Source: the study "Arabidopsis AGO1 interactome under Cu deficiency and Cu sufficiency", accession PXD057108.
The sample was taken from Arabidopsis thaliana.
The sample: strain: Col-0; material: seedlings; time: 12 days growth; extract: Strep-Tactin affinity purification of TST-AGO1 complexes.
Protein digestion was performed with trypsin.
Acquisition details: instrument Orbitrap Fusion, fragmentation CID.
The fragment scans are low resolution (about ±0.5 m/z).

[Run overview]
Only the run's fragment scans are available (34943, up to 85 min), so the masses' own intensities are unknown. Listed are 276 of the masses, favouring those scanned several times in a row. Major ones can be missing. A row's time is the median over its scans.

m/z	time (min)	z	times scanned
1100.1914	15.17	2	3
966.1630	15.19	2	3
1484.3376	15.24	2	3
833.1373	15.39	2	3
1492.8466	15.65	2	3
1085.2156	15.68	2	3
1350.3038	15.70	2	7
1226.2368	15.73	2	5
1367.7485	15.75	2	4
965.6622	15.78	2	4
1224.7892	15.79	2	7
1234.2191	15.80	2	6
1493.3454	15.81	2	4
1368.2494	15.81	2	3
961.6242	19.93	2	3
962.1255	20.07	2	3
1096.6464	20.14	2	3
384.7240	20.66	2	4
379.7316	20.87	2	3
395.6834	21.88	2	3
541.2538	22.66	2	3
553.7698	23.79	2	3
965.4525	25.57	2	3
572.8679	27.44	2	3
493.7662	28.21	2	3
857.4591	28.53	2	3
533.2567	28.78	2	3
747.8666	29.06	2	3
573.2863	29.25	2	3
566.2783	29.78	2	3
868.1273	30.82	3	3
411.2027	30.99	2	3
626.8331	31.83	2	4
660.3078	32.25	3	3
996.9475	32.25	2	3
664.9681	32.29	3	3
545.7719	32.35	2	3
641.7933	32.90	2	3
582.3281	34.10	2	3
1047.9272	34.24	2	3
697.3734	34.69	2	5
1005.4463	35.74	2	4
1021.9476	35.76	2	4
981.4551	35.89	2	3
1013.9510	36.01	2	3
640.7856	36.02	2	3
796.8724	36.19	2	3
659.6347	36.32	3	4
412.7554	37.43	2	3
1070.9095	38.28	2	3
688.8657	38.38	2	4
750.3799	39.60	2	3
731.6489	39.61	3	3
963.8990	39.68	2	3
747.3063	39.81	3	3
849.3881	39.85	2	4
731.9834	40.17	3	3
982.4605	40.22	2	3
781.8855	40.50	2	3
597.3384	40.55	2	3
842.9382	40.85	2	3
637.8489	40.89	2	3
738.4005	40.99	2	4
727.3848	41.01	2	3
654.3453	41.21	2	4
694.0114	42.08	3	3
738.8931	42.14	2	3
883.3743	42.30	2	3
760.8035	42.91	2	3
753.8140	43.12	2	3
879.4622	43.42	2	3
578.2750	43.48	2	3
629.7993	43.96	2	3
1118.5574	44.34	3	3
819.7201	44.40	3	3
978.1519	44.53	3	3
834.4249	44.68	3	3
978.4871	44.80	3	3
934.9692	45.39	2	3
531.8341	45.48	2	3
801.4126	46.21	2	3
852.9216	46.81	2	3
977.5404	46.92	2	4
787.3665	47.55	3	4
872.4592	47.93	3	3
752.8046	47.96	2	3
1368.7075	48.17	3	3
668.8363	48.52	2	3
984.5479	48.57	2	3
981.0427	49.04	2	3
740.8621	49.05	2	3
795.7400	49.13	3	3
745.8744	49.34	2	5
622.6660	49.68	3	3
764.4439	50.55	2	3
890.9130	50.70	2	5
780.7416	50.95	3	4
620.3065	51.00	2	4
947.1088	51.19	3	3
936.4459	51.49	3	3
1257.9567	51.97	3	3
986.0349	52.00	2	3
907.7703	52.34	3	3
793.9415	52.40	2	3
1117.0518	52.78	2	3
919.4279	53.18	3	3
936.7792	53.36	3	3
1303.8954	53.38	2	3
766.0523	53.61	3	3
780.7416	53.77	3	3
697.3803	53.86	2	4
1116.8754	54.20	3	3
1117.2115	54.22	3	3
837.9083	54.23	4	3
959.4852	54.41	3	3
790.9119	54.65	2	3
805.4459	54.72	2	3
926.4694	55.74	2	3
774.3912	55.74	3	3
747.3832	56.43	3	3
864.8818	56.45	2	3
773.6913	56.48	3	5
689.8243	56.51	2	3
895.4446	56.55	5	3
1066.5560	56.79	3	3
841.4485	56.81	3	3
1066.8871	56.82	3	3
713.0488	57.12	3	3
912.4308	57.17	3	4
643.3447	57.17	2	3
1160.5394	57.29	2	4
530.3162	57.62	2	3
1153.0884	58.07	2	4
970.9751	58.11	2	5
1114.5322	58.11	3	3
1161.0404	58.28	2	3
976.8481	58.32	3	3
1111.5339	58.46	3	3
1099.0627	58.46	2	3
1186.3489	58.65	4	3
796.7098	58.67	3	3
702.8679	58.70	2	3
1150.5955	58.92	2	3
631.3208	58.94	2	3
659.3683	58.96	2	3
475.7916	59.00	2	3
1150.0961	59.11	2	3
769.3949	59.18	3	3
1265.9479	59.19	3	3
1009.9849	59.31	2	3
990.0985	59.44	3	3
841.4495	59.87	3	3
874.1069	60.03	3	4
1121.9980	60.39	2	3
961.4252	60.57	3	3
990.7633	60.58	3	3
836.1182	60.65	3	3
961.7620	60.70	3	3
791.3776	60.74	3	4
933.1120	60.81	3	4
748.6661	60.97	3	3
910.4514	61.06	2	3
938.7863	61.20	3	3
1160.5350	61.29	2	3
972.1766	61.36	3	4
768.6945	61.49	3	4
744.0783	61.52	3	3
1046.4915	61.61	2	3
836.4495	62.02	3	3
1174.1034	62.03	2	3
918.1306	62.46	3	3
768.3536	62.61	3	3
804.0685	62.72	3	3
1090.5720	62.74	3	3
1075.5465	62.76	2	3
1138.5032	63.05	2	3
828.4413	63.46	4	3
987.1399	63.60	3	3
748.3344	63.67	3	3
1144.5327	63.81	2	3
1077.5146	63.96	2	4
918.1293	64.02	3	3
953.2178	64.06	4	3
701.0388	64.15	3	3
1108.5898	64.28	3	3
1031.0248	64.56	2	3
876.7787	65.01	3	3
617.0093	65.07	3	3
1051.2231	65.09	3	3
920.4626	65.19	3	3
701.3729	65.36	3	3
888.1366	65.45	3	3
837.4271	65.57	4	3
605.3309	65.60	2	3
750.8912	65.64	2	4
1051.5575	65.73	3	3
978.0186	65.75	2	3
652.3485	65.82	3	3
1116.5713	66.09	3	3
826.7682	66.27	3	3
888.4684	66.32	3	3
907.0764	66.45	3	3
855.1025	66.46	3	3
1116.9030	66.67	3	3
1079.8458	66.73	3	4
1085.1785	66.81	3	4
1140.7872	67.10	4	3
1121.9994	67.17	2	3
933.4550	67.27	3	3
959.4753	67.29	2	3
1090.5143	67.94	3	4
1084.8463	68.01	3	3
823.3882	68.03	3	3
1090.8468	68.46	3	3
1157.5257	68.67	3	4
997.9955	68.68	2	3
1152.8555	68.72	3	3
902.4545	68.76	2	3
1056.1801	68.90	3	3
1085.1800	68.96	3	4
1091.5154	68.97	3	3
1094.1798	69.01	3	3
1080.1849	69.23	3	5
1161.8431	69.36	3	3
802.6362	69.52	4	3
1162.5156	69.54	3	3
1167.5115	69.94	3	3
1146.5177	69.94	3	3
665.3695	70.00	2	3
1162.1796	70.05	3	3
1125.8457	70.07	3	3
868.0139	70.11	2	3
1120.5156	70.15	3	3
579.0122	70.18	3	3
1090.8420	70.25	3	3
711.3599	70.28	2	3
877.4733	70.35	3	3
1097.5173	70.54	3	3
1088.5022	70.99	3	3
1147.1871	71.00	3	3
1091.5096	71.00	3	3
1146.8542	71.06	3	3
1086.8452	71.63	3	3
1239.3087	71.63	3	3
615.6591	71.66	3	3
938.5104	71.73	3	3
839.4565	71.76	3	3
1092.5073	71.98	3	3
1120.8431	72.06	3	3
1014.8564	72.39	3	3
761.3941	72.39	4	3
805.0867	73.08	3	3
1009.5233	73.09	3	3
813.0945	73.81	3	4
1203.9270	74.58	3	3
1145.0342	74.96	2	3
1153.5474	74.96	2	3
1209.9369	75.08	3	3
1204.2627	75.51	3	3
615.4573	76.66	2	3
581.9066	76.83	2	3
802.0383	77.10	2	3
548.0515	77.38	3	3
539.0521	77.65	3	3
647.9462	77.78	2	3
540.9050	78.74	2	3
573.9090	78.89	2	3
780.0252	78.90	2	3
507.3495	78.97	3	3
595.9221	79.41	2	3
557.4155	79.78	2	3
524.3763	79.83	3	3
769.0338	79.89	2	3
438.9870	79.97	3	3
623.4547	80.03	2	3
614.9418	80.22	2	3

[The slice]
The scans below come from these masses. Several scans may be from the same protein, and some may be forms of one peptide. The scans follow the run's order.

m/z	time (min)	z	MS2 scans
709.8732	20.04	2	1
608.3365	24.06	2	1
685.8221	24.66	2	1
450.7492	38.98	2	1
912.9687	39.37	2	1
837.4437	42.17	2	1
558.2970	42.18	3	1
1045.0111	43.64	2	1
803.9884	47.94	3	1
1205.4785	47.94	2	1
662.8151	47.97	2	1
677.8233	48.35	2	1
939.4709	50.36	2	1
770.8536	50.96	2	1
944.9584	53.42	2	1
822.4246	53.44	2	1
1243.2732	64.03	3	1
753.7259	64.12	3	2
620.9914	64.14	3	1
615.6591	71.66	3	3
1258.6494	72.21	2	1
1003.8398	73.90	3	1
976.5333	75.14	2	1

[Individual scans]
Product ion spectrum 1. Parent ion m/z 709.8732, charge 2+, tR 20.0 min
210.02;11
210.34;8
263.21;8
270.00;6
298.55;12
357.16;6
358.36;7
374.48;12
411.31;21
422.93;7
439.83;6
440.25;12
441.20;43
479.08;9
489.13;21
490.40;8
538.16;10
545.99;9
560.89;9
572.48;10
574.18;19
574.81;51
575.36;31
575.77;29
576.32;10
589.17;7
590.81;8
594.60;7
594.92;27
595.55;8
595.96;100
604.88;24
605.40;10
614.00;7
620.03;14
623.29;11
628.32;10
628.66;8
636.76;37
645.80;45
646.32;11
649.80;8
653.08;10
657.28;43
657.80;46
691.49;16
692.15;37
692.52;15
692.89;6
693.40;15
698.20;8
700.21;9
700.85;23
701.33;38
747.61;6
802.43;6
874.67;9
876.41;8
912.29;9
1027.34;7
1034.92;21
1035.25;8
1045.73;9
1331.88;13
Ion assignments:
m/z 374.48: y3
m/z 874.67: y7
m/z 1034.92: y8
m/z 604.88: y10 2+
m/z 298.55: b3
m/z 802.43: b7
m/z 1045.73: b9
m/z 701.33: precursor-H2O 2+
Shortlist:
1) LPSSC(+57.02)KEKDQVK, firm, 99%
Protein: Putative acetyl-CoA carboxylase biotin-containing subunit (BLP2, Q8GRT9)

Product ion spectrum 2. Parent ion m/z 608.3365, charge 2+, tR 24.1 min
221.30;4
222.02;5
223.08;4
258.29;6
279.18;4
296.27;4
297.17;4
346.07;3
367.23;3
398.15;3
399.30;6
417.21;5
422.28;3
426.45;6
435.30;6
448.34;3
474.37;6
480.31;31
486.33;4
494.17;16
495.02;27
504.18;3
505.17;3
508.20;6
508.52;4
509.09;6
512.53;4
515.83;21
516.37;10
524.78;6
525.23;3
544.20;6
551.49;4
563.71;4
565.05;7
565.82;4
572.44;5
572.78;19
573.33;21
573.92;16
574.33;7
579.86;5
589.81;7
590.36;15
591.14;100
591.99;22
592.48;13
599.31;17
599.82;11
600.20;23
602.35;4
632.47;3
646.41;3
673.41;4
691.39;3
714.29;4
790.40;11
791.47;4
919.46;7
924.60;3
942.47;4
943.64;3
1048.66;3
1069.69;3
Ion assignments:
m/z 590.36: y5
m/z 691.39: y6
m/z 790.40: y7
m/z 919.46: y8
m/z 572.78: y10 2+
m/z 297.17: b3
m/z 525.23: b5
m/z 1069.69: b10
m/z 486.33: y4-NH3
m/z 673.41: y6-H2O
m/z 279.18: b3-H2O
m/z 508.20: b5-NH3
m/z 398.15: a4
m/z 599.31: precursor-H2O 2+
m/z 600.20: precursor-NH3 2+
m/z 791.47: y7 M+1
Shortlist:
1) APQEVTSEVKK, firm, 99%
Protein: Adenylate kinase 4 (ADK1, O82514)

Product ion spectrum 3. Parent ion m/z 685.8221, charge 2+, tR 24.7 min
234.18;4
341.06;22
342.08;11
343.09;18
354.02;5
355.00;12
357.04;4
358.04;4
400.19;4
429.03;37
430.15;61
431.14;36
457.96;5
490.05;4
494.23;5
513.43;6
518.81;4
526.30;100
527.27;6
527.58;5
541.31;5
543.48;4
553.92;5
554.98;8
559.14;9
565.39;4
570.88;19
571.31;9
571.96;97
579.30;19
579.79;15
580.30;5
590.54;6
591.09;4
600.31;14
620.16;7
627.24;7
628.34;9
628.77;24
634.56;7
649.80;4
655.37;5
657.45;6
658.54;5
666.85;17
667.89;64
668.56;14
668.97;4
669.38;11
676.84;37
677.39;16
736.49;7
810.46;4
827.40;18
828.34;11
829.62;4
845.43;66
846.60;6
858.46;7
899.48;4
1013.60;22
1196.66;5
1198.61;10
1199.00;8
Ion assignments:
m/z 526.30: y6
m/z 858.46: y10
m/z 513.43: b4
m/z 600.31: b5
m/z 845.43: b8
m/z 1013.60: b10
m/z 1198.61: b12
m/z 827.40: b8-H2O
m/z 676.84: precursor-H2O 2+
m/z 527.27: y6 M+1
m/z 828.34: b8-H2O M+1
m/z 846.60: b8 M+1
Shortlist:
1) QQQQSSGTPAGQGP, firm, 99%
Protein: Flowering time control protein FPA (FPA, Q8LPQ9)

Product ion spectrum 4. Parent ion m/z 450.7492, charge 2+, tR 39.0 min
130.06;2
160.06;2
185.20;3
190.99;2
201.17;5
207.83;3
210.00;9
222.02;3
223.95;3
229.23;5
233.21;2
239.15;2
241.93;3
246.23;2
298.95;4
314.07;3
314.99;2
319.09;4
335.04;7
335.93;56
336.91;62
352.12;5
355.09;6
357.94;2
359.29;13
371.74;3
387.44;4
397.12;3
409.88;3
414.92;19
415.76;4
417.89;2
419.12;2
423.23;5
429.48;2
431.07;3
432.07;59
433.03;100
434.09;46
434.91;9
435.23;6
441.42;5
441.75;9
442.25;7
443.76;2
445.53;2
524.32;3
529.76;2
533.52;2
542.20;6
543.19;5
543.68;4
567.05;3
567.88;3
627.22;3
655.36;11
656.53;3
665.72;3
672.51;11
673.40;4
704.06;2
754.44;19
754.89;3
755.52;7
Ion assignments: none
Shortlist: unassigned

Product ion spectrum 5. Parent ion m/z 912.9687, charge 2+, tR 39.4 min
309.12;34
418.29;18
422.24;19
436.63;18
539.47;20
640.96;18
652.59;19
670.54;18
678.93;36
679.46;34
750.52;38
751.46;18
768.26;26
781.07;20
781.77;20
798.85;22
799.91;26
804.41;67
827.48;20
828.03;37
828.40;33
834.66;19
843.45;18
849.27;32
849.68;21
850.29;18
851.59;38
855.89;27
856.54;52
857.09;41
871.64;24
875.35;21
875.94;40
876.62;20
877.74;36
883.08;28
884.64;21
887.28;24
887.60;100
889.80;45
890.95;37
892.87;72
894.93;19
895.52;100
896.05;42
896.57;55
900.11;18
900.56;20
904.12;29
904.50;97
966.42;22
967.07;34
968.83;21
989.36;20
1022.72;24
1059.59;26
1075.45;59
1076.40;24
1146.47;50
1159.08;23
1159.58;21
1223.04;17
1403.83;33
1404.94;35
Ion assignments:
m/z 418.29: y4
m/z 804.41: y8
m/z 1075.45: y11
m/z 1146.47: y12
m/z 1403.83: y15
m/z 827.48: y17 2+
m/z 855.89: y18 2+
m/z 309.12: b3
m/z 422.24: b4
m/z 679.46: b7
m/z 750.52: b8
m/z 904.12: precursor-H2O 2+
m/z 751.46: b8 M+1
m/z 1076.40: y11 M+1
m/z 1404.94: y15 M+1
Shortlist:
1) NGHLSGLASALNSQGPSSK, firm, 99%
Protein: Protein MEI2-like 5 (ML5, Q8VWF5)

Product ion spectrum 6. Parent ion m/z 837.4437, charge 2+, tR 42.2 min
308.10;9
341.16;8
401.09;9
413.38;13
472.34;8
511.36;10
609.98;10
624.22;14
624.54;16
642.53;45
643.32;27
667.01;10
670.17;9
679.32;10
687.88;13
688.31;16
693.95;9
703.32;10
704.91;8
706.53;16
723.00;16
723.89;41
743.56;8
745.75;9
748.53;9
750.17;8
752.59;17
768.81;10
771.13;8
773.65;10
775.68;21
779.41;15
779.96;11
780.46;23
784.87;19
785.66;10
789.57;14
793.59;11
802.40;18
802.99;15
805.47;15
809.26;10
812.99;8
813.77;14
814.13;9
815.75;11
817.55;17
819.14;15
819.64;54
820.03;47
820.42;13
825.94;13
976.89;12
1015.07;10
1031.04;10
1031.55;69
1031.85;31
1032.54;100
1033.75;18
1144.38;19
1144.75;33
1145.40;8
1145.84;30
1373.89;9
Ion assignments:
m/z 706.53: y6
m/z 805.47: y7
m/z 1031.55: y9
m/z 1144.75: y10
m/z 1373.89: y12
m/z 642.53: b6
m/z 511.36: b5-H2O
m/z 624.54: b6-H2O
Shortlist:
1) GIETKLPEVVNC(+57.02)SAR at M+1, firm, 98%
Protein: Flowering time control protein FPA (FPA, Q8LPQ9)

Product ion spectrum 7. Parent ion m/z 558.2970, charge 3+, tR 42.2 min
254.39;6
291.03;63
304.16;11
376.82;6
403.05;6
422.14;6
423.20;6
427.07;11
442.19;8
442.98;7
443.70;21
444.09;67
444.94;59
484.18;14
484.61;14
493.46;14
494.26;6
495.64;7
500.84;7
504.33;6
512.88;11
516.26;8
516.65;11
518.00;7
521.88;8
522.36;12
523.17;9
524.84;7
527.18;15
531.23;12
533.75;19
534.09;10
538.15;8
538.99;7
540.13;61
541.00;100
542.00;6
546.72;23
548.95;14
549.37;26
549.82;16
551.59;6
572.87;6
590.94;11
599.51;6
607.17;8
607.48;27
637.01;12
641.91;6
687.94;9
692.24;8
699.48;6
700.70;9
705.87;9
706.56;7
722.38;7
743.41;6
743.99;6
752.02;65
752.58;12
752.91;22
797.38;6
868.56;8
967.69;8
Ion assignments:
m/z 493.46: y4
m/z 607.48: y5
m/z 304.16: y5 2+
m/z 516.65: y9 2+
m/z 572.87: y10 2+
m/z 637.01: y11 2+
m/z 752.02: y13 2+
m/z 868.56: b8
m/z 967.69: b9
m/z 484.18: b9 2+
m/z 534.09: b10 2+
m/z 590.94: b11 2+
Shortlist:
1) GIETKLPEVVNC(+57.02)SAR, firm, 99%
Protein: Flowering time control protein FPA (FPA, Q8LPQ9)

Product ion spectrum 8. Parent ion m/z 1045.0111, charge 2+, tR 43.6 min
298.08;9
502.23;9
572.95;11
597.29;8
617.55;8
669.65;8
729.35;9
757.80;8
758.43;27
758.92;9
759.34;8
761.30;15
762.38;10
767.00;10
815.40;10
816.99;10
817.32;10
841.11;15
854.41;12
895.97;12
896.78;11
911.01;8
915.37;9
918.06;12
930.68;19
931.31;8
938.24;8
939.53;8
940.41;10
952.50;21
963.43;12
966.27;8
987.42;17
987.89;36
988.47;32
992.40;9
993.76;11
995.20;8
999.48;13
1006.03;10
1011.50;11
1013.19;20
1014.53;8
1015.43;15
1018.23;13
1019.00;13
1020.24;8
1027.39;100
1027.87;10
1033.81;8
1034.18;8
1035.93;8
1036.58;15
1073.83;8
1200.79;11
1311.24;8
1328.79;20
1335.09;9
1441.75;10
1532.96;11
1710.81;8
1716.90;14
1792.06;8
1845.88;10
Ion assignments:
m/z 1200.79: y10
m/z 1532.96: y13
m/z 767.00: y13 2+
m/z 895.97: y16 2+
m/z 952.50: y17 2+
m/z 1441.75: b14
m/z 1716.90: b16
m/z 1845.88: b17
m/z 597.29: b7-NH3
m/z 999.48: b10-H2O
m/z 761.30: b8 or y6
m/z 1328.79: y11 or b13
m/z 1035.93: precursor-H2O 2+
Shortlist:
1) GQIGSNGFQQSSHLFQEPK, firm, 99%
Protein: Protein MEI2-like 5 (ML5, Q8VWF5)

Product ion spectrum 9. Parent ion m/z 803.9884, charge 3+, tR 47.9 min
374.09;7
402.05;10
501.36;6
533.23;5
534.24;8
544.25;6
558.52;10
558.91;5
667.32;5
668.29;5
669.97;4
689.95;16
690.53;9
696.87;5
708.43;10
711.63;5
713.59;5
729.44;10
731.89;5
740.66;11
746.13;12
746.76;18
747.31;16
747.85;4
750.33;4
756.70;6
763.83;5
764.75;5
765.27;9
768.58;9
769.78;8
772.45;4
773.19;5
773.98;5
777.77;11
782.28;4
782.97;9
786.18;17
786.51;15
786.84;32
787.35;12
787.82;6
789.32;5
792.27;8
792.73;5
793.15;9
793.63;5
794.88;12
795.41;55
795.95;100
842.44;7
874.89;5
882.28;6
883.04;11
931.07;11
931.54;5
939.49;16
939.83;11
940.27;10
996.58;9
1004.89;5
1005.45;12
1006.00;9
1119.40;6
Ion assignments:
m/z 667.32: y11 2+
m/z 882.28: y15 2+
m/z 939.49: y16 2+
m/z 1004.89: y17 2+
m/z 402.05: b3
m/z 533.23: b4
m/z 374.09: a3
Shortlist:
1) (+42.01)-MDLMNDNSNNSQDGDHQNYR, good, 90%
Protein: AT5G14540 protein (At5g14540, B9DHK3)

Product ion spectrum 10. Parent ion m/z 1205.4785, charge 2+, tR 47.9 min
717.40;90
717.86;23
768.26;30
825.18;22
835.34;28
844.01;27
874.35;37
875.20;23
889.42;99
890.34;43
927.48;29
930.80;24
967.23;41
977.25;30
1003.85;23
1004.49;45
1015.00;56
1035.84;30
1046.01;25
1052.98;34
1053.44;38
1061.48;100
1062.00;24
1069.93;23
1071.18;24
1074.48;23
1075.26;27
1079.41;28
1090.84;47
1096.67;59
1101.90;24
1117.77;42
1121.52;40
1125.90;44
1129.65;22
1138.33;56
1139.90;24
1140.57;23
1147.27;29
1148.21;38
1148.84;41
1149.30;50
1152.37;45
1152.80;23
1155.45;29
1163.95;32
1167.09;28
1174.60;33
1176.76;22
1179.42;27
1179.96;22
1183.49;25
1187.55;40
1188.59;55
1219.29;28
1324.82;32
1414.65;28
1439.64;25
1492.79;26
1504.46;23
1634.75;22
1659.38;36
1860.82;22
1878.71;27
Ion assignments:
m/z 717.40: y5
m/z 889.42: y7
m/z 1004.49: y8
m/z 768.26: y13 2+
m/z 825.18: y14 2+
m/z 1061.48: y18 2+
m/z 1860.82: y16-NH3
m/z 1504.46: b13-NH3
m/z 890.34: y7 M+1
Shortlist:
1) (+42.01)-MDLMNDNSNNSQDGDHQNYR, good, 90%
Protein: AT5G14540 protein (At5g14540, B9DHK3)

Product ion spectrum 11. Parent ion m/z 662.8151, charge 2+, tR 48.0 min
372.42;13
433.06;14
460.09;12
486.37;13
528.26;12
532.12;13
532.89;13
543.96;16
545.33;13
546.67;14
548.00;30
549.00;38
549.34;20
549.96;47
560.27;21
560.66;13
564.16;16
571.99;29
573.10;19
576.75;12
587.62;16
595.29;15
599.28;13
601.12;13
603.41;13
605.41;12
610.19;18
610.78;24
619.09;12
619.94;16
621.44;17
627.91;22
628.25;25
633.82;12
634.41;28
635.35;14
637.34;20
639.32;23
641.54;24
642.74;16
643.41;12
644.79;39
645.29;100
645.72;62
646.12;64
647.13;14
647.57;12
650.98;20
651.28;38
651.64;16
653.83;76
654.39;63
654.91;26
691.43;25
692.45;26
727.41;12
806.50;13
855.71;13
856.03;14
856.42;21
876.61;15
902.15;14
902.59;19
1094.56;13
Ion assignments:
m/z 560.27: y5
m/z 691.43: y6
m/z 634.41: b6
m/z 653.83: precursor-H2O 2+
m/z 635.35: b6 M+1
Shortlist:
1) C(+57.02)ASMAIMTLNGR, tentative, 60%
2) another sequence or form, tentative, 40%
Protein: Oligouridylate-binding protein 1A (UBP1A, Q9SYG4), if the peptide is right

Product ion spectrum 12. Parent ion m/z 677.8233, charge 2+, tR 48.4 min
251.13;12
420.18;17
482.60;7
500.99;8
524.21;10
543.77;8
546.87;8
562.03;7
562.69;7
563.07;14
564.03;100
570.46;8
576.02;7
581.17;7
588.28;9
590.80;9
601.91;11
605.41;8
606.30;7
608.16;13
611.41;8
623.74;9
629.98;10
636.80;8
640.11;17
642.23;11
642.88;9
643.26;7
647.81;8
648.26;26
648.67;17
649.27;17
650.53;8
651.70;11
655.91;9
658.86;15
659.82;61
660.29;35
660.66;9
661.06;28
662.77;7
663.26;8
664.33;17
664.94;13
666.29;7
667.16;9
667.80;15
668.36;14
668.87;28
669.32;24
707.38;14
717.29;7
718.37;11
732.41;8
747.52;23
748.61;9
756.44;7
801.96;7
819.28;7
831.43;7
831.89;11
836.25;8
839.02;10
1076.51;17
Ion assignments:
m/z 420.18: y4
m/z 648.26: y6
m/z 747.52: y7
m/z 1076.51: y10
m/z 608.16: b5
m/z 707.38: b6
m/z 251.13: a2
m/z 668.87: precursor-H2O 2+
m/z 748.61: y7 M+1
Shortlist:
1) FMEEAVDITGSR, good, 90%
Protein: a variant or close relative of Cytochrome P450 89A2 (CYP89A2, Q42602)

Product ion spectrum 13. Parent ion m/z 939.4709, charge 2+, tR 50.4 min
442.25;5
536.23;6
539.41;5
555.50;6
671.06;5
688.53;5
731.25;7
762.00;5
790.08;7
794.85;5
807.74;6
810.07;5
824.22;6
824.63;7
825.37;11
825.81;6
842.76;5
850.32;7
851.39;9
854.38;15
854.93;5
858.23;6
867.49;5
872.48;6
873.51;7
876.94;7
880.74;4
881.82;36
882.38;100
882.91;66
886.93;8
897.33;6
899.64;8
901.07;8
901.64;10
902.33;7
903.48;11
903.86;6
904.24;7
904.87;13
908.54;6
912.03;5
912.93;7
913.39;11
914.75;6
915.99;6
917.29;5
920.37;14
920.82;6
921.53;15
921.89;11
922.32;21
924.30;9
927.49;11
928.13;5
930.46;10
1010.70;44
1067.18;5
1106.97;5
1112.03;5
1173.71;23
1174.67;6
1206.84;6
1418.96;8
Ion assignments:
m/z 555.50: y5
m/z 913.39: y9
m/z 1010.70: y10
m/z 1173.71: y11
m/z 854.38: y16 2+
m/z 882.91: y17 2+
m/z 688.53: b7-NH3
m/z 850.32: b8-H2O
m/z 851.39: b8-NH3
m/z 1418.96: y13 or b14-H2O
m/z 930.46: precursor-H2O 2+
m/z 1174.67: y11 M+1
Shortlist:
1) LGMGTNMYPSSALLGTHK, good, 90%
Protein: ATPase 2, plasma membrane-type (AHA2, P19456)

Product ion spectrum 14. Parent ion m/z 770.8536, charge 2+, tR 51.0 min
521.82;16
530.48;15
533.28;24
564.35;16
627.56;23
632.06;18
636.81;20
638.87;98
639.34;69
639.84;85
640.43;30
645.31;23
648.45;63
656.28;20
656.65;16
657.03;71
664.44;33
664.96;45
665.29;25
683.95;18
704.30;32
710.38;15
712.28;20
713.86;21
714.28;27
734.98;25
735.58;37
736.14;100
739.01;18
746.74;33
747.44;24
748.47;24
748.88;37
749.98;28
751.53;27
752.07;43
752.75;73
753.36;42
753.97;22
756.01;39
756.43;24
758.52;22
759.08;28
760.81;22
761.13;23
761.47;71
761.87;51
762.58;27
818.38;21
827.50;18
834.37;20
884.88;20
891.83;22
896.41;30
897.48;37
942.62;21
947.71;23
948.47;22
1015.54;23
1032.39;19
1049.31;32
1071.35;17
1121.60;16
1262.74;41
Ion assignments:
m/z 533.28: y5
m/z 648.45: y6
m/z 747.44: y7
m/z 818.38: y8
m/z 1262.74: y12
m/z 632.06: y12 2+
m/z 1121.60: b10
m/z 761.87: precursor-H2O 2+
Shortlist:
1) FMGEEEAVDLTGSR, tentative, 45%
2) FMGEEEAVDITGSR, tentative, 45%
Protein: Cytochrome P450 89A2 (CYP89A2, Q42602)

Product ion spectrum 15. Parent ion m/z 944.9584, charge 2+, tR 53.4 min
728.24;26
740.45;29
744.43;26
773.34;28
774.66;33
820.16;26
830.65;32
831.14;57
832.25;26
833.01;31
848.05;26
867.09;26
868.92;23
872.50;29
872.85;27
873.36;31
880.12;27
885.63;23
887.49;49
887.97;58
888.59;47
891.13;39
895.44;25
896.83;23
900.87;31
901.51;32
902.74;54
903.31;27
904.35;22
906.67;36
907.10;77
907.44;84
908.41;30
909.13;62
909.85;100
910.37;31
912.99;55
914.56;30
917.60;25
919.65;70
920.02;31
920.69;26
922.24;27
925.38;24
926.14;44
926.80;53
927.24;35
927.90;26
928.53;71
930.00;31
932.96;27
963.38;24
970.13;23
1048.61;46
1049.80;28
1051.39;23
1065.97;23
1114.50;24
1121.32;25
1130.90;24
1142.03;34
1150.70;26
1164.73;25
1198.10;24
Ion assignments:
m/z 919.65: y8
m/z 1048.61: y9
m/z 820.16: y15 2+
m/z 728.24: b7
m/z 1049.80: y9 M+1
Shortlist:
1) SYGSMDSLEPSKLFAEK, good, 90%
Protein: AT5G14540 protein (At5g14540, B9DHK3)

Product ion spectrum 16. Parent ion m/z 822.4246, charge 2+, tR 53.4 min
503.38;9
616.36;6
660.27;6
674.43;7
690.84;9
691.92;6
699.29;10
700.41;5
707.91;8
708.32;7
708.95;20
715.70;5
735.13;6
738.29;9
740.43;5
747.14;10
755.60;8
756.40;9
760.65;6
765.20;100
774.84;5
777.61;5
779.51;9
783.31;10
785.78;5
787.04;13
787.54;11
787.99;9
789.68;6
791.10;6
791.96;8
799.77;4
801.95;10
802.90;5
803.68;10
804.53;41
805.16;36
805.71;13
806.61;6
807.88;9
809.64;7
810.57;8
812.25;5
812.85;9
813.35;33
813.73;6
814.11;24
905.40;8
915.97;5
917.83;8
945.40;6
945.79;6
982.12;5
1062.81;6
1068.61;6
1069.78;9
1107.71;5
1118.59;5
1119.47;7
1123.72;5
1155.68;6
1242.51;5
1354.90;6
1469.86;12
Ion assignments:
m/z 674.43: y6
m/z 787.54: y7
m/z 765.20: y14 2+
m/z 699.29: b6
m/z 1469.86: b14
m/z 813.35: precursor-H2O 2+
m/z 700.41: b6 M+1
Shortlist:
1) DRNSPESAIISAIDR, good, 90%
Protein: AT5G14540 protein (At5g14540, B9DHK3)

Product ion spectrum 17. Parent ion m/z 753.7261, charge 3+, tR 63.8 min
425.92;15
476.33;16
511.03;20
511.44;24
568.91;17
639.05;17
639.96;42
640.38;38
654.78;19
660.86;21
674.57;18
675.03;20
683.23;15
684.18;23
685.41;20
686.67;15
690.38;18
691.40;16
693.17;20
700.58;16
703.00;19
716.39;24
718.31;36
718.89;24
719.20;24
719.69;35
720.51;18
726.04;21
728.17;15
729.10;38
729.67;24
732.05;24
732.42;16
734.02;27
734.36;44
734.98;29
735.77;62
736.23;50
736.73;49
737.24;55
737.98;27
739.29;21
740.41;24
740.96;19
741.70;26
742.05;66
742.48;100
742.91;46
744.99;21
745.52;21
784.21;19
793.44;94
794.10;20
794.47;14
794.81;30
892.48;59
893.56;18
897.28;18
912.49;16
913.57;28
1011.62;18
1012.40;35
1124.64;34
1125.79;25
Ion assignments:
m/z 476.33: y4
m/z 793.44: y7
m/z 892.48: y8
m/z 511.03: y9 2+
m/z 674.57: y12 2+
m/z 732.05: y13 2+
m/z 912.49: b9
m/z 1011.62: b10
m/z 1124.64: b11
m/z 734.36: b14 2+
m/z 893.56: y8 M+1
m/z 1125.79: b11 M+1
Shortlist:
1) SGNRAPVDDVIDKVVSMGFPR, good, 90%
Protein: AT5G14540 protein (At5g14540, B9DHK3)

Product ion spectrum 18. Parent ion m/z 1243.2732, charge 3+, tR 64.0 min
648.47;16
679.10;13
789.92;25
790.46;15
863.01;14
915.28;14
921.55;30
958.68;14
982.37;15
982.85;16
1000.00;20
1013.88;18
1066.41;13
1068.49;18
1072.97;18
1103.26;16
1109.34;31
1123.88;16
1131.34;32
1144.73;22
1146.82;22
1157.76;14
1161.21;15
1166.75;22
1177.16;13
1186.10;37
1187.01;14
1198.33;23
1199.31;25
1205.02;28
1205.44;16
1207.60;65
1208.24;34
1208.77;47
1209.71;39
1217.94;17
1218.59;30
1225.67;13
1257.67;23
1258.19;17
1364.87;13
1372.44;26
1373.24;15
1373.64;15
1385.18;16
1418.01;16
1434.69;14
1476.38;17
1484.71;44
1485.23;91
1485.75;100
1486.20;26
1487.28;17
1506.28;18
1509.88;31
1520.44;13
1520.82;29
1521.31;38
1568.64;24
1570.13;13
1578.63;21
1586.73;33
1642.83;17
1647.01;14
Ion assignments:
m/z 1207.60: y10
m/z 1578.63: y14
m/z 789.92: y14 2+
m/z 1257.67: y22 2+
m/z 1485.23: y26 2+
m/z 1520.44: y27 2+
m/z 1208.24: b22-H2O 2+
m/z 1364.87: b25-H2O 2+
Shortlist:
1) ELSNEDAPENNPQFTTVYVGNLSPEVTQLDLHR at M+1, speculative, 20%
2) ELSNEDAPENNPQFTTVYVGNLSPEVTQ(+0.98)LDLHR, speculative, 20%
3) ELSNEDAPENNPQ(+0.98)FTTVYVGNLSPEVTQLDLHR, speculative, 15%
4) ELSNEDAPENN(+0.98)PQFTTVYVGNLSPEVTQLDLHR, speculative, 15%
5) another sequence or form, speculative, 30%
Protein: Oligouridylate-binding protein 1A (UBP1A, Q9SYG4), if the peptide is right

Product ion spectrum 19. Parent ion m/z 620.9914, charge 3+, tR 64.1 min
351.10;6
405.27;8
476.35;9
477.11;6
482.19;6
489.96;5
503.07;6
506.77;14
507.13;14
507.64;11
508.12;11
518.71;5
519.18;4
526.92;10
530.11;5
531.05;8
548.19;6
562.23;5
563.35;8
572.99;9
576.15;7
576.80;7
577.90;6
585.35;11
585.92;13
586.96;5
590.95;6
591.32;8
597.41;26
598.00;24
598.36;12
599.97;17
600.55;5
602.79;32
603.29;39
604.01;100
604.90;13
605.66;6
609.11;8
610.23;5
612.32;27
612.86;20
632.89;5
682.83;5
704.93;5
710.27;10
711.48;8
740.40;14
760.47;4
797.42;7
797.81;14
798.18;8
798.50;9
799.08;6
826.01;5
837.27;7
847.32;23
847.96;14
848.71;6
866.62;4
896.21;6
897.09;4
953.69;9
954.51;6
Ion assignments:
m/z 476.35: y4
m/z 632.89: y11 2+
m/z 797.81: y14 2+
m/z 847.32: y15 2+
m/z 597.41: b6
m/z 953.69: b9
m/z 526.92: b10 2+
m/z 710.27: y6 or b7
m/z 954.51: b9 M+1
Shortlist:
1) APVDDVIDKVVSM(+15.99)GFPR, good, 90%
Protein: AT5G14540 protein (At5g14540, B9DHK3)

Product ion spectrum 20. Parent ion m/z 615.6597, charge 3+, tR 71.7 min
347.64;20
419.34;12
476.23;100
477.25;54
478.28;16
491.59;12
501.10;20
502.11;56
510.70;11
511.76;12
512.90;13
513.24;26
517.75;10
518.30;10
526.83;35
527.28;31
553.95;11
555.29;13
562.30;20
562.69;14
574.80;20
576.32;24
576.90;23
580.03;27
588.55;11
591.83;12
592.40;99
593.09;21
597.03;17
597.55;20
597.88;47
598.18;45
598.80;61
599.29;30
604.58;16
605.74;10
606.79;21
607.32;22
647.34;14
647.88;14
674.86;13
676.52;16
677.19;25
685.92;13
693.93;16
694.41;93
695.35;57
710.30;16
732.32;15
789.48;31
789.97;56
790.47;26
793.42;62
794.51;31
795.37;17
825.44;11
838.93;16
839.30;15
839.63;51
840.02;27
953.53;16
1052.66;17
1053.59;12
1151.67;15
Against scan 19, the neutral mass is about 16.00 Da lighter. The peaks in common include scan 19's b9, b10 2+ and y4. Moved by the same mass, divided by the ion's charge: scan 19's y14 2+ to 789.48, y15 2+ to 838.93.
Ion assignments:
m/z 419.34: y3
m/z 476.23: y4
m/z 607.32: y5
m/z 694.41: y6
m/z 793.42: y7
m/z 510.70: y9 2+
m/z 674.86: y12 2+
m/z 732.32: y13 2+
m/z 789.48: y14 2+
m/z 838.93: y15 2+
m/z 592.40: y16 3+
m/z 710.30: b7
m/z 825.44: b8
m/z 953.53: b9
m/z 1052.66: b10
m/z 527.28: b10 2+
m/z 1151.67: b11
m/z 576.32: b11 2+
m/z 794.51: y7 M+1
m/z 1053.59: b10 M+1
Shortlist:
1) APVDDVIDKVVSMGFPR, firm, 99%
Protein: AT5G14540 protein (At5g14540, B9DHK3)

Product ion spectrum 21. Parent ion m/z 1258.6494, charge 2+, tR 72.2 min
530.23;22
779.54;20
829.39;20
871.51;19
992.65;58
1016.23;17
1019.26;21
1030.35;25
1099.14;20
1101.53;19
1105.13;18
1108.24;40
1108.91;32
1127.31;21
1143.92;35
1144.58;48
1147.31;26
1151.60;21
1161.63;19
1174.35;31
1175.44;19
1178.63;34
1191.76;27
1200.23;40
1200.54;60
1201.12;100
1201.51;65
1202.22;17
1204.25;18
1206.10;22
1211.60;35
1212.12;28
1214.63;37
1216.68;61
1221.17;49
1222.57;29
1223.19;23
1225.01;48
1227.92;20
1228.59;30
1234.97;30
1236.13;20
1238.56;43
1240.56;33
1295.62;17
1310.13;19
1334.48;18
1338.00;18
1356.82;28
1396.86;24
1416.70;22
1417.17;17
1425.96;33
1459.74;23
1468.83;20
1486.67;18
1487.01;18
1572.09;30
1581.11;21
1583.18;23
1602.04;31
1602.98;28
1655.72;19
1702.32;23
Ion assignments: none
Shortlist: no reliable match

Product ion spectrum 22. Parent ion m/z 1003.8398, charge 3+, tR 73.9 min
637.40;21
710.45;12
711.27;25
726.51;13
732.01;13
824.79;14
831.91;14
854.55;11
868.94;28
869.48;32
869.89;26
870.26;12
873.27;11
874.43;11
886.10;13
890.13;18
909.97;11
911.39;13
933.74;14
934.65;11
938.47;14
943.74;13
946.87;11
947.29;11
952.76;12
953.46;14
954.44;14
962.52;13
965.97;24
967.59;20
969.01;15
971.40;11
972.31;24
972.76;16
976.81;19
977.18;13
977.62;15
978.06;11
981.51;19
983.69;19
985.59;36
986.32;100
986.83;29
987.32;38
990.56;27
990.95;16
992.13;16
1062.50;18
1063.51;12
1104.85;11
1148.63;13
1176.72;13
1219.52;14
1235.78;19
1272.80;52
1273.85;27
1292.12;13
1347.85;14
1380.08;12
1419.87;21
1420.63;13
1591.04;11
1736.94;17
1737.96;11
Ion assignments:
m/z 933.74: y9
m/z 1062.50: y10
m/z 1272.80: y12
m/z 1419.87: y13
m/z 710.45: y13 2+
m/z 831.91: y16 2+
m/z 1736.94: b15
m/z 868.94: b15 2+
m/z 1347.85: b11 or y24 2+
m/z 1063.51: y10 M+1
m/z 1273.85: y12 M+1
m/z 1737.96: b15 M+1
Shortlist:
1) EGQILC(+57.02)YIEQLGGQFPIESDVTGEVVK at M+1, tentative, 45%
2) EGQILC(+57.02)YIEQLGGQ(+0.98)FPIESDVTGEVVK, speculative, 5%
3) another sequence or form, tentative, 50%
Protein: Putative acetyl-CoA carboxylase biotin-containing subunit (BLP2, Q8GRT9), if the peptide is right

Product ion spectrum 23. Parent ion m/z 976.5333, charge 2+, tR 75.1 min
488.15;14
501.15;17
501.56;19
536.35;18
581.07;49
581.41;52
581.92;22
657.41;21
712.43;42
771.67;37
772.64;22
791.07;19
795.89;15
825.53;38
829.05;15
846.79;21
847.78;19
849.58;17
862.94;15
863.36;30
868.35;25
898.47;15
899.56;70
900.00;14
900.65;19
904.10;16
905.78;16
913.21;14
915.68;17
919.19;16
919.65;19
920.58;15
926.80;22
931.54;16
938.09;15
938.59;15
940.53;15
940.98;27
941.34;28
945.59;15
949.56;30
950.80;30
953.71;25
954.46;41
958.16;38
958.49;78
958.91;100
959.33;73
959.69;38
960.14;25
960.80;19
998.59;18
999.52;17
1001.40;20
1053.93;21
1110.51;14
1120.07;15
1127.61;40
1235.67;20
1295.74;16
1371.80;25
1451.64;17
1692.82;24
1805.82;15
Ion assignments:
m/z 501.56: y4
m/z 657.41: y6
m/z 771.67: y7
m/z 899.56: y8
m/z 998.59: y9
m/z 1127.61: y10
m/z 1371.80: y12
m/z 581.41: b5
m/z 712.43: b6
m/z 825.53: b7
m/z 954.46: b8
m/z 1295.74: b11
m/z 1451.64: b13
m/z 1692.82: b15
m/z 1805.82: b16
m/z 772.64: y7 M+1
Shortlist:
1) (-17.03)-QLENIMLEVQNGVQLLK, firm, 99%
Protein: AT5G14540 protein (At5g14540, B9DHK3)

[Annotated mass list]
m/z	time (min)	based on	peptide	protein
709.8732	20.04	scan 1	LPSSC(+57.02)KEKDQVK	BLP2
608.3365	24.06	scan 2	APQEVTSEVKK	ADK1
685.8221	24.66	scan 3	QQQQSSGTPAGQGP	FPA
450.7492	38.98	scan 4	unknown	-
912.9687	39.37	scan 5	NGHLSGLASALNSQGPSSK	ML5
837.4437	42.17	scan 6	GIETKLPEVVNC(+57.02)SAR at M+1	FPA
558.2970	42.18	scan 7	GIETKLPEVVNC(+57.02)SAR	FPA
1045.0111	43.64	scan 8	GQIGSNGFQQSSHLFQEPK	ML5
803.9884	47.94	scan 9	(+42.01)-MDLMNDNSNNSQDGDHQNYR	AT5G14540 protein (B9DHK3)
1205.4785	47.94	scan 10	(+42.01)-MDLMNDNSNNSQDGDHQNYR	AT5G14540 protein (B9DHK3)
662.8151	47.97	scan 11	C(+57.02)ASMAIMTLNGR (uncertain)	UBP1A, if the peptide is right
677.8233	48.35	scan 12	FMEEAVDITGSR	a variant or close relative of CYP89A2
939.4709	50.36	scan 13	LGMGTNMYPSSALLGTHK	AHA2
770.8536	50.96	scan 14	FMGEEEAVDLTGSR (I or L uncertain)	CYP89A2
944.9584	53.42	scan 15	SYGSMDSLEPSKLFAEK	AT5G14540 protein (B9DHK3)
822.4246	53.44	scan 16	DRNSPESAIISAIDR	AT5G14540 protein (B9DHK3)
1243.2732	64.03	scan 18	ELSNEDAPENNPQFTTVYVGNLSPEVTQLDLHR at M+1 (only a guess)	UBP1A, if the peptide is right
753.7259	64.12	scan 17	SGNRAPVDDVIDKVVSMGFPR	AT5G14540 protein (B9DHK3)
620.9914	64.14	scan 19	APVDDVIDKVVSM(+15.99)GFPR	AT5G14540 protein (B9DHK3)
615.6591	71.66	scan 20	APVDDVIDKVVSMGFPR	AT5G14540 protein (B9DHK3)
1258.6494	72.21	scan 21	unknown	-
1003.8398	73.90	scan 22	EGQILC(+57.02)YIEQLGGQFPIESDVTGEVVK at M+1 (only a guess)	BLP2, if the peptide is right
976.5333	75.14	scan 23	(-17.03)-QLENIMLEVQNGVQLLK	AT5G14540 protein (B9DHK3)

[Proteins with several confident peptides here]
- Scans 3, 6 and 7: 2 peptides of Flowering time control protein FPA (FPA, Q8LPQ9). These scans cover residues 463-477 and 888-901 of its 901 residues.
- Scans 5 and 8: 2 peptides of Protein MEI2-like 5 (ML5, Q8VWF5). These scans cover residues 394-412 and 419-437 of its 800 residues.
- Scans 9, 10, 15, 16, 17, 19, 20 and 23: 6 peptides of AT5G14540 protein (At5g14540, B9DHK3). These scans cover residues 18-37, 101-132, 186-202 and 477-497 of its 547 residues.
- Scans 12 and 14: 2 peptides of Cytochrome P450 89A2 (CYP89A2, Q42602) or of its close relatives.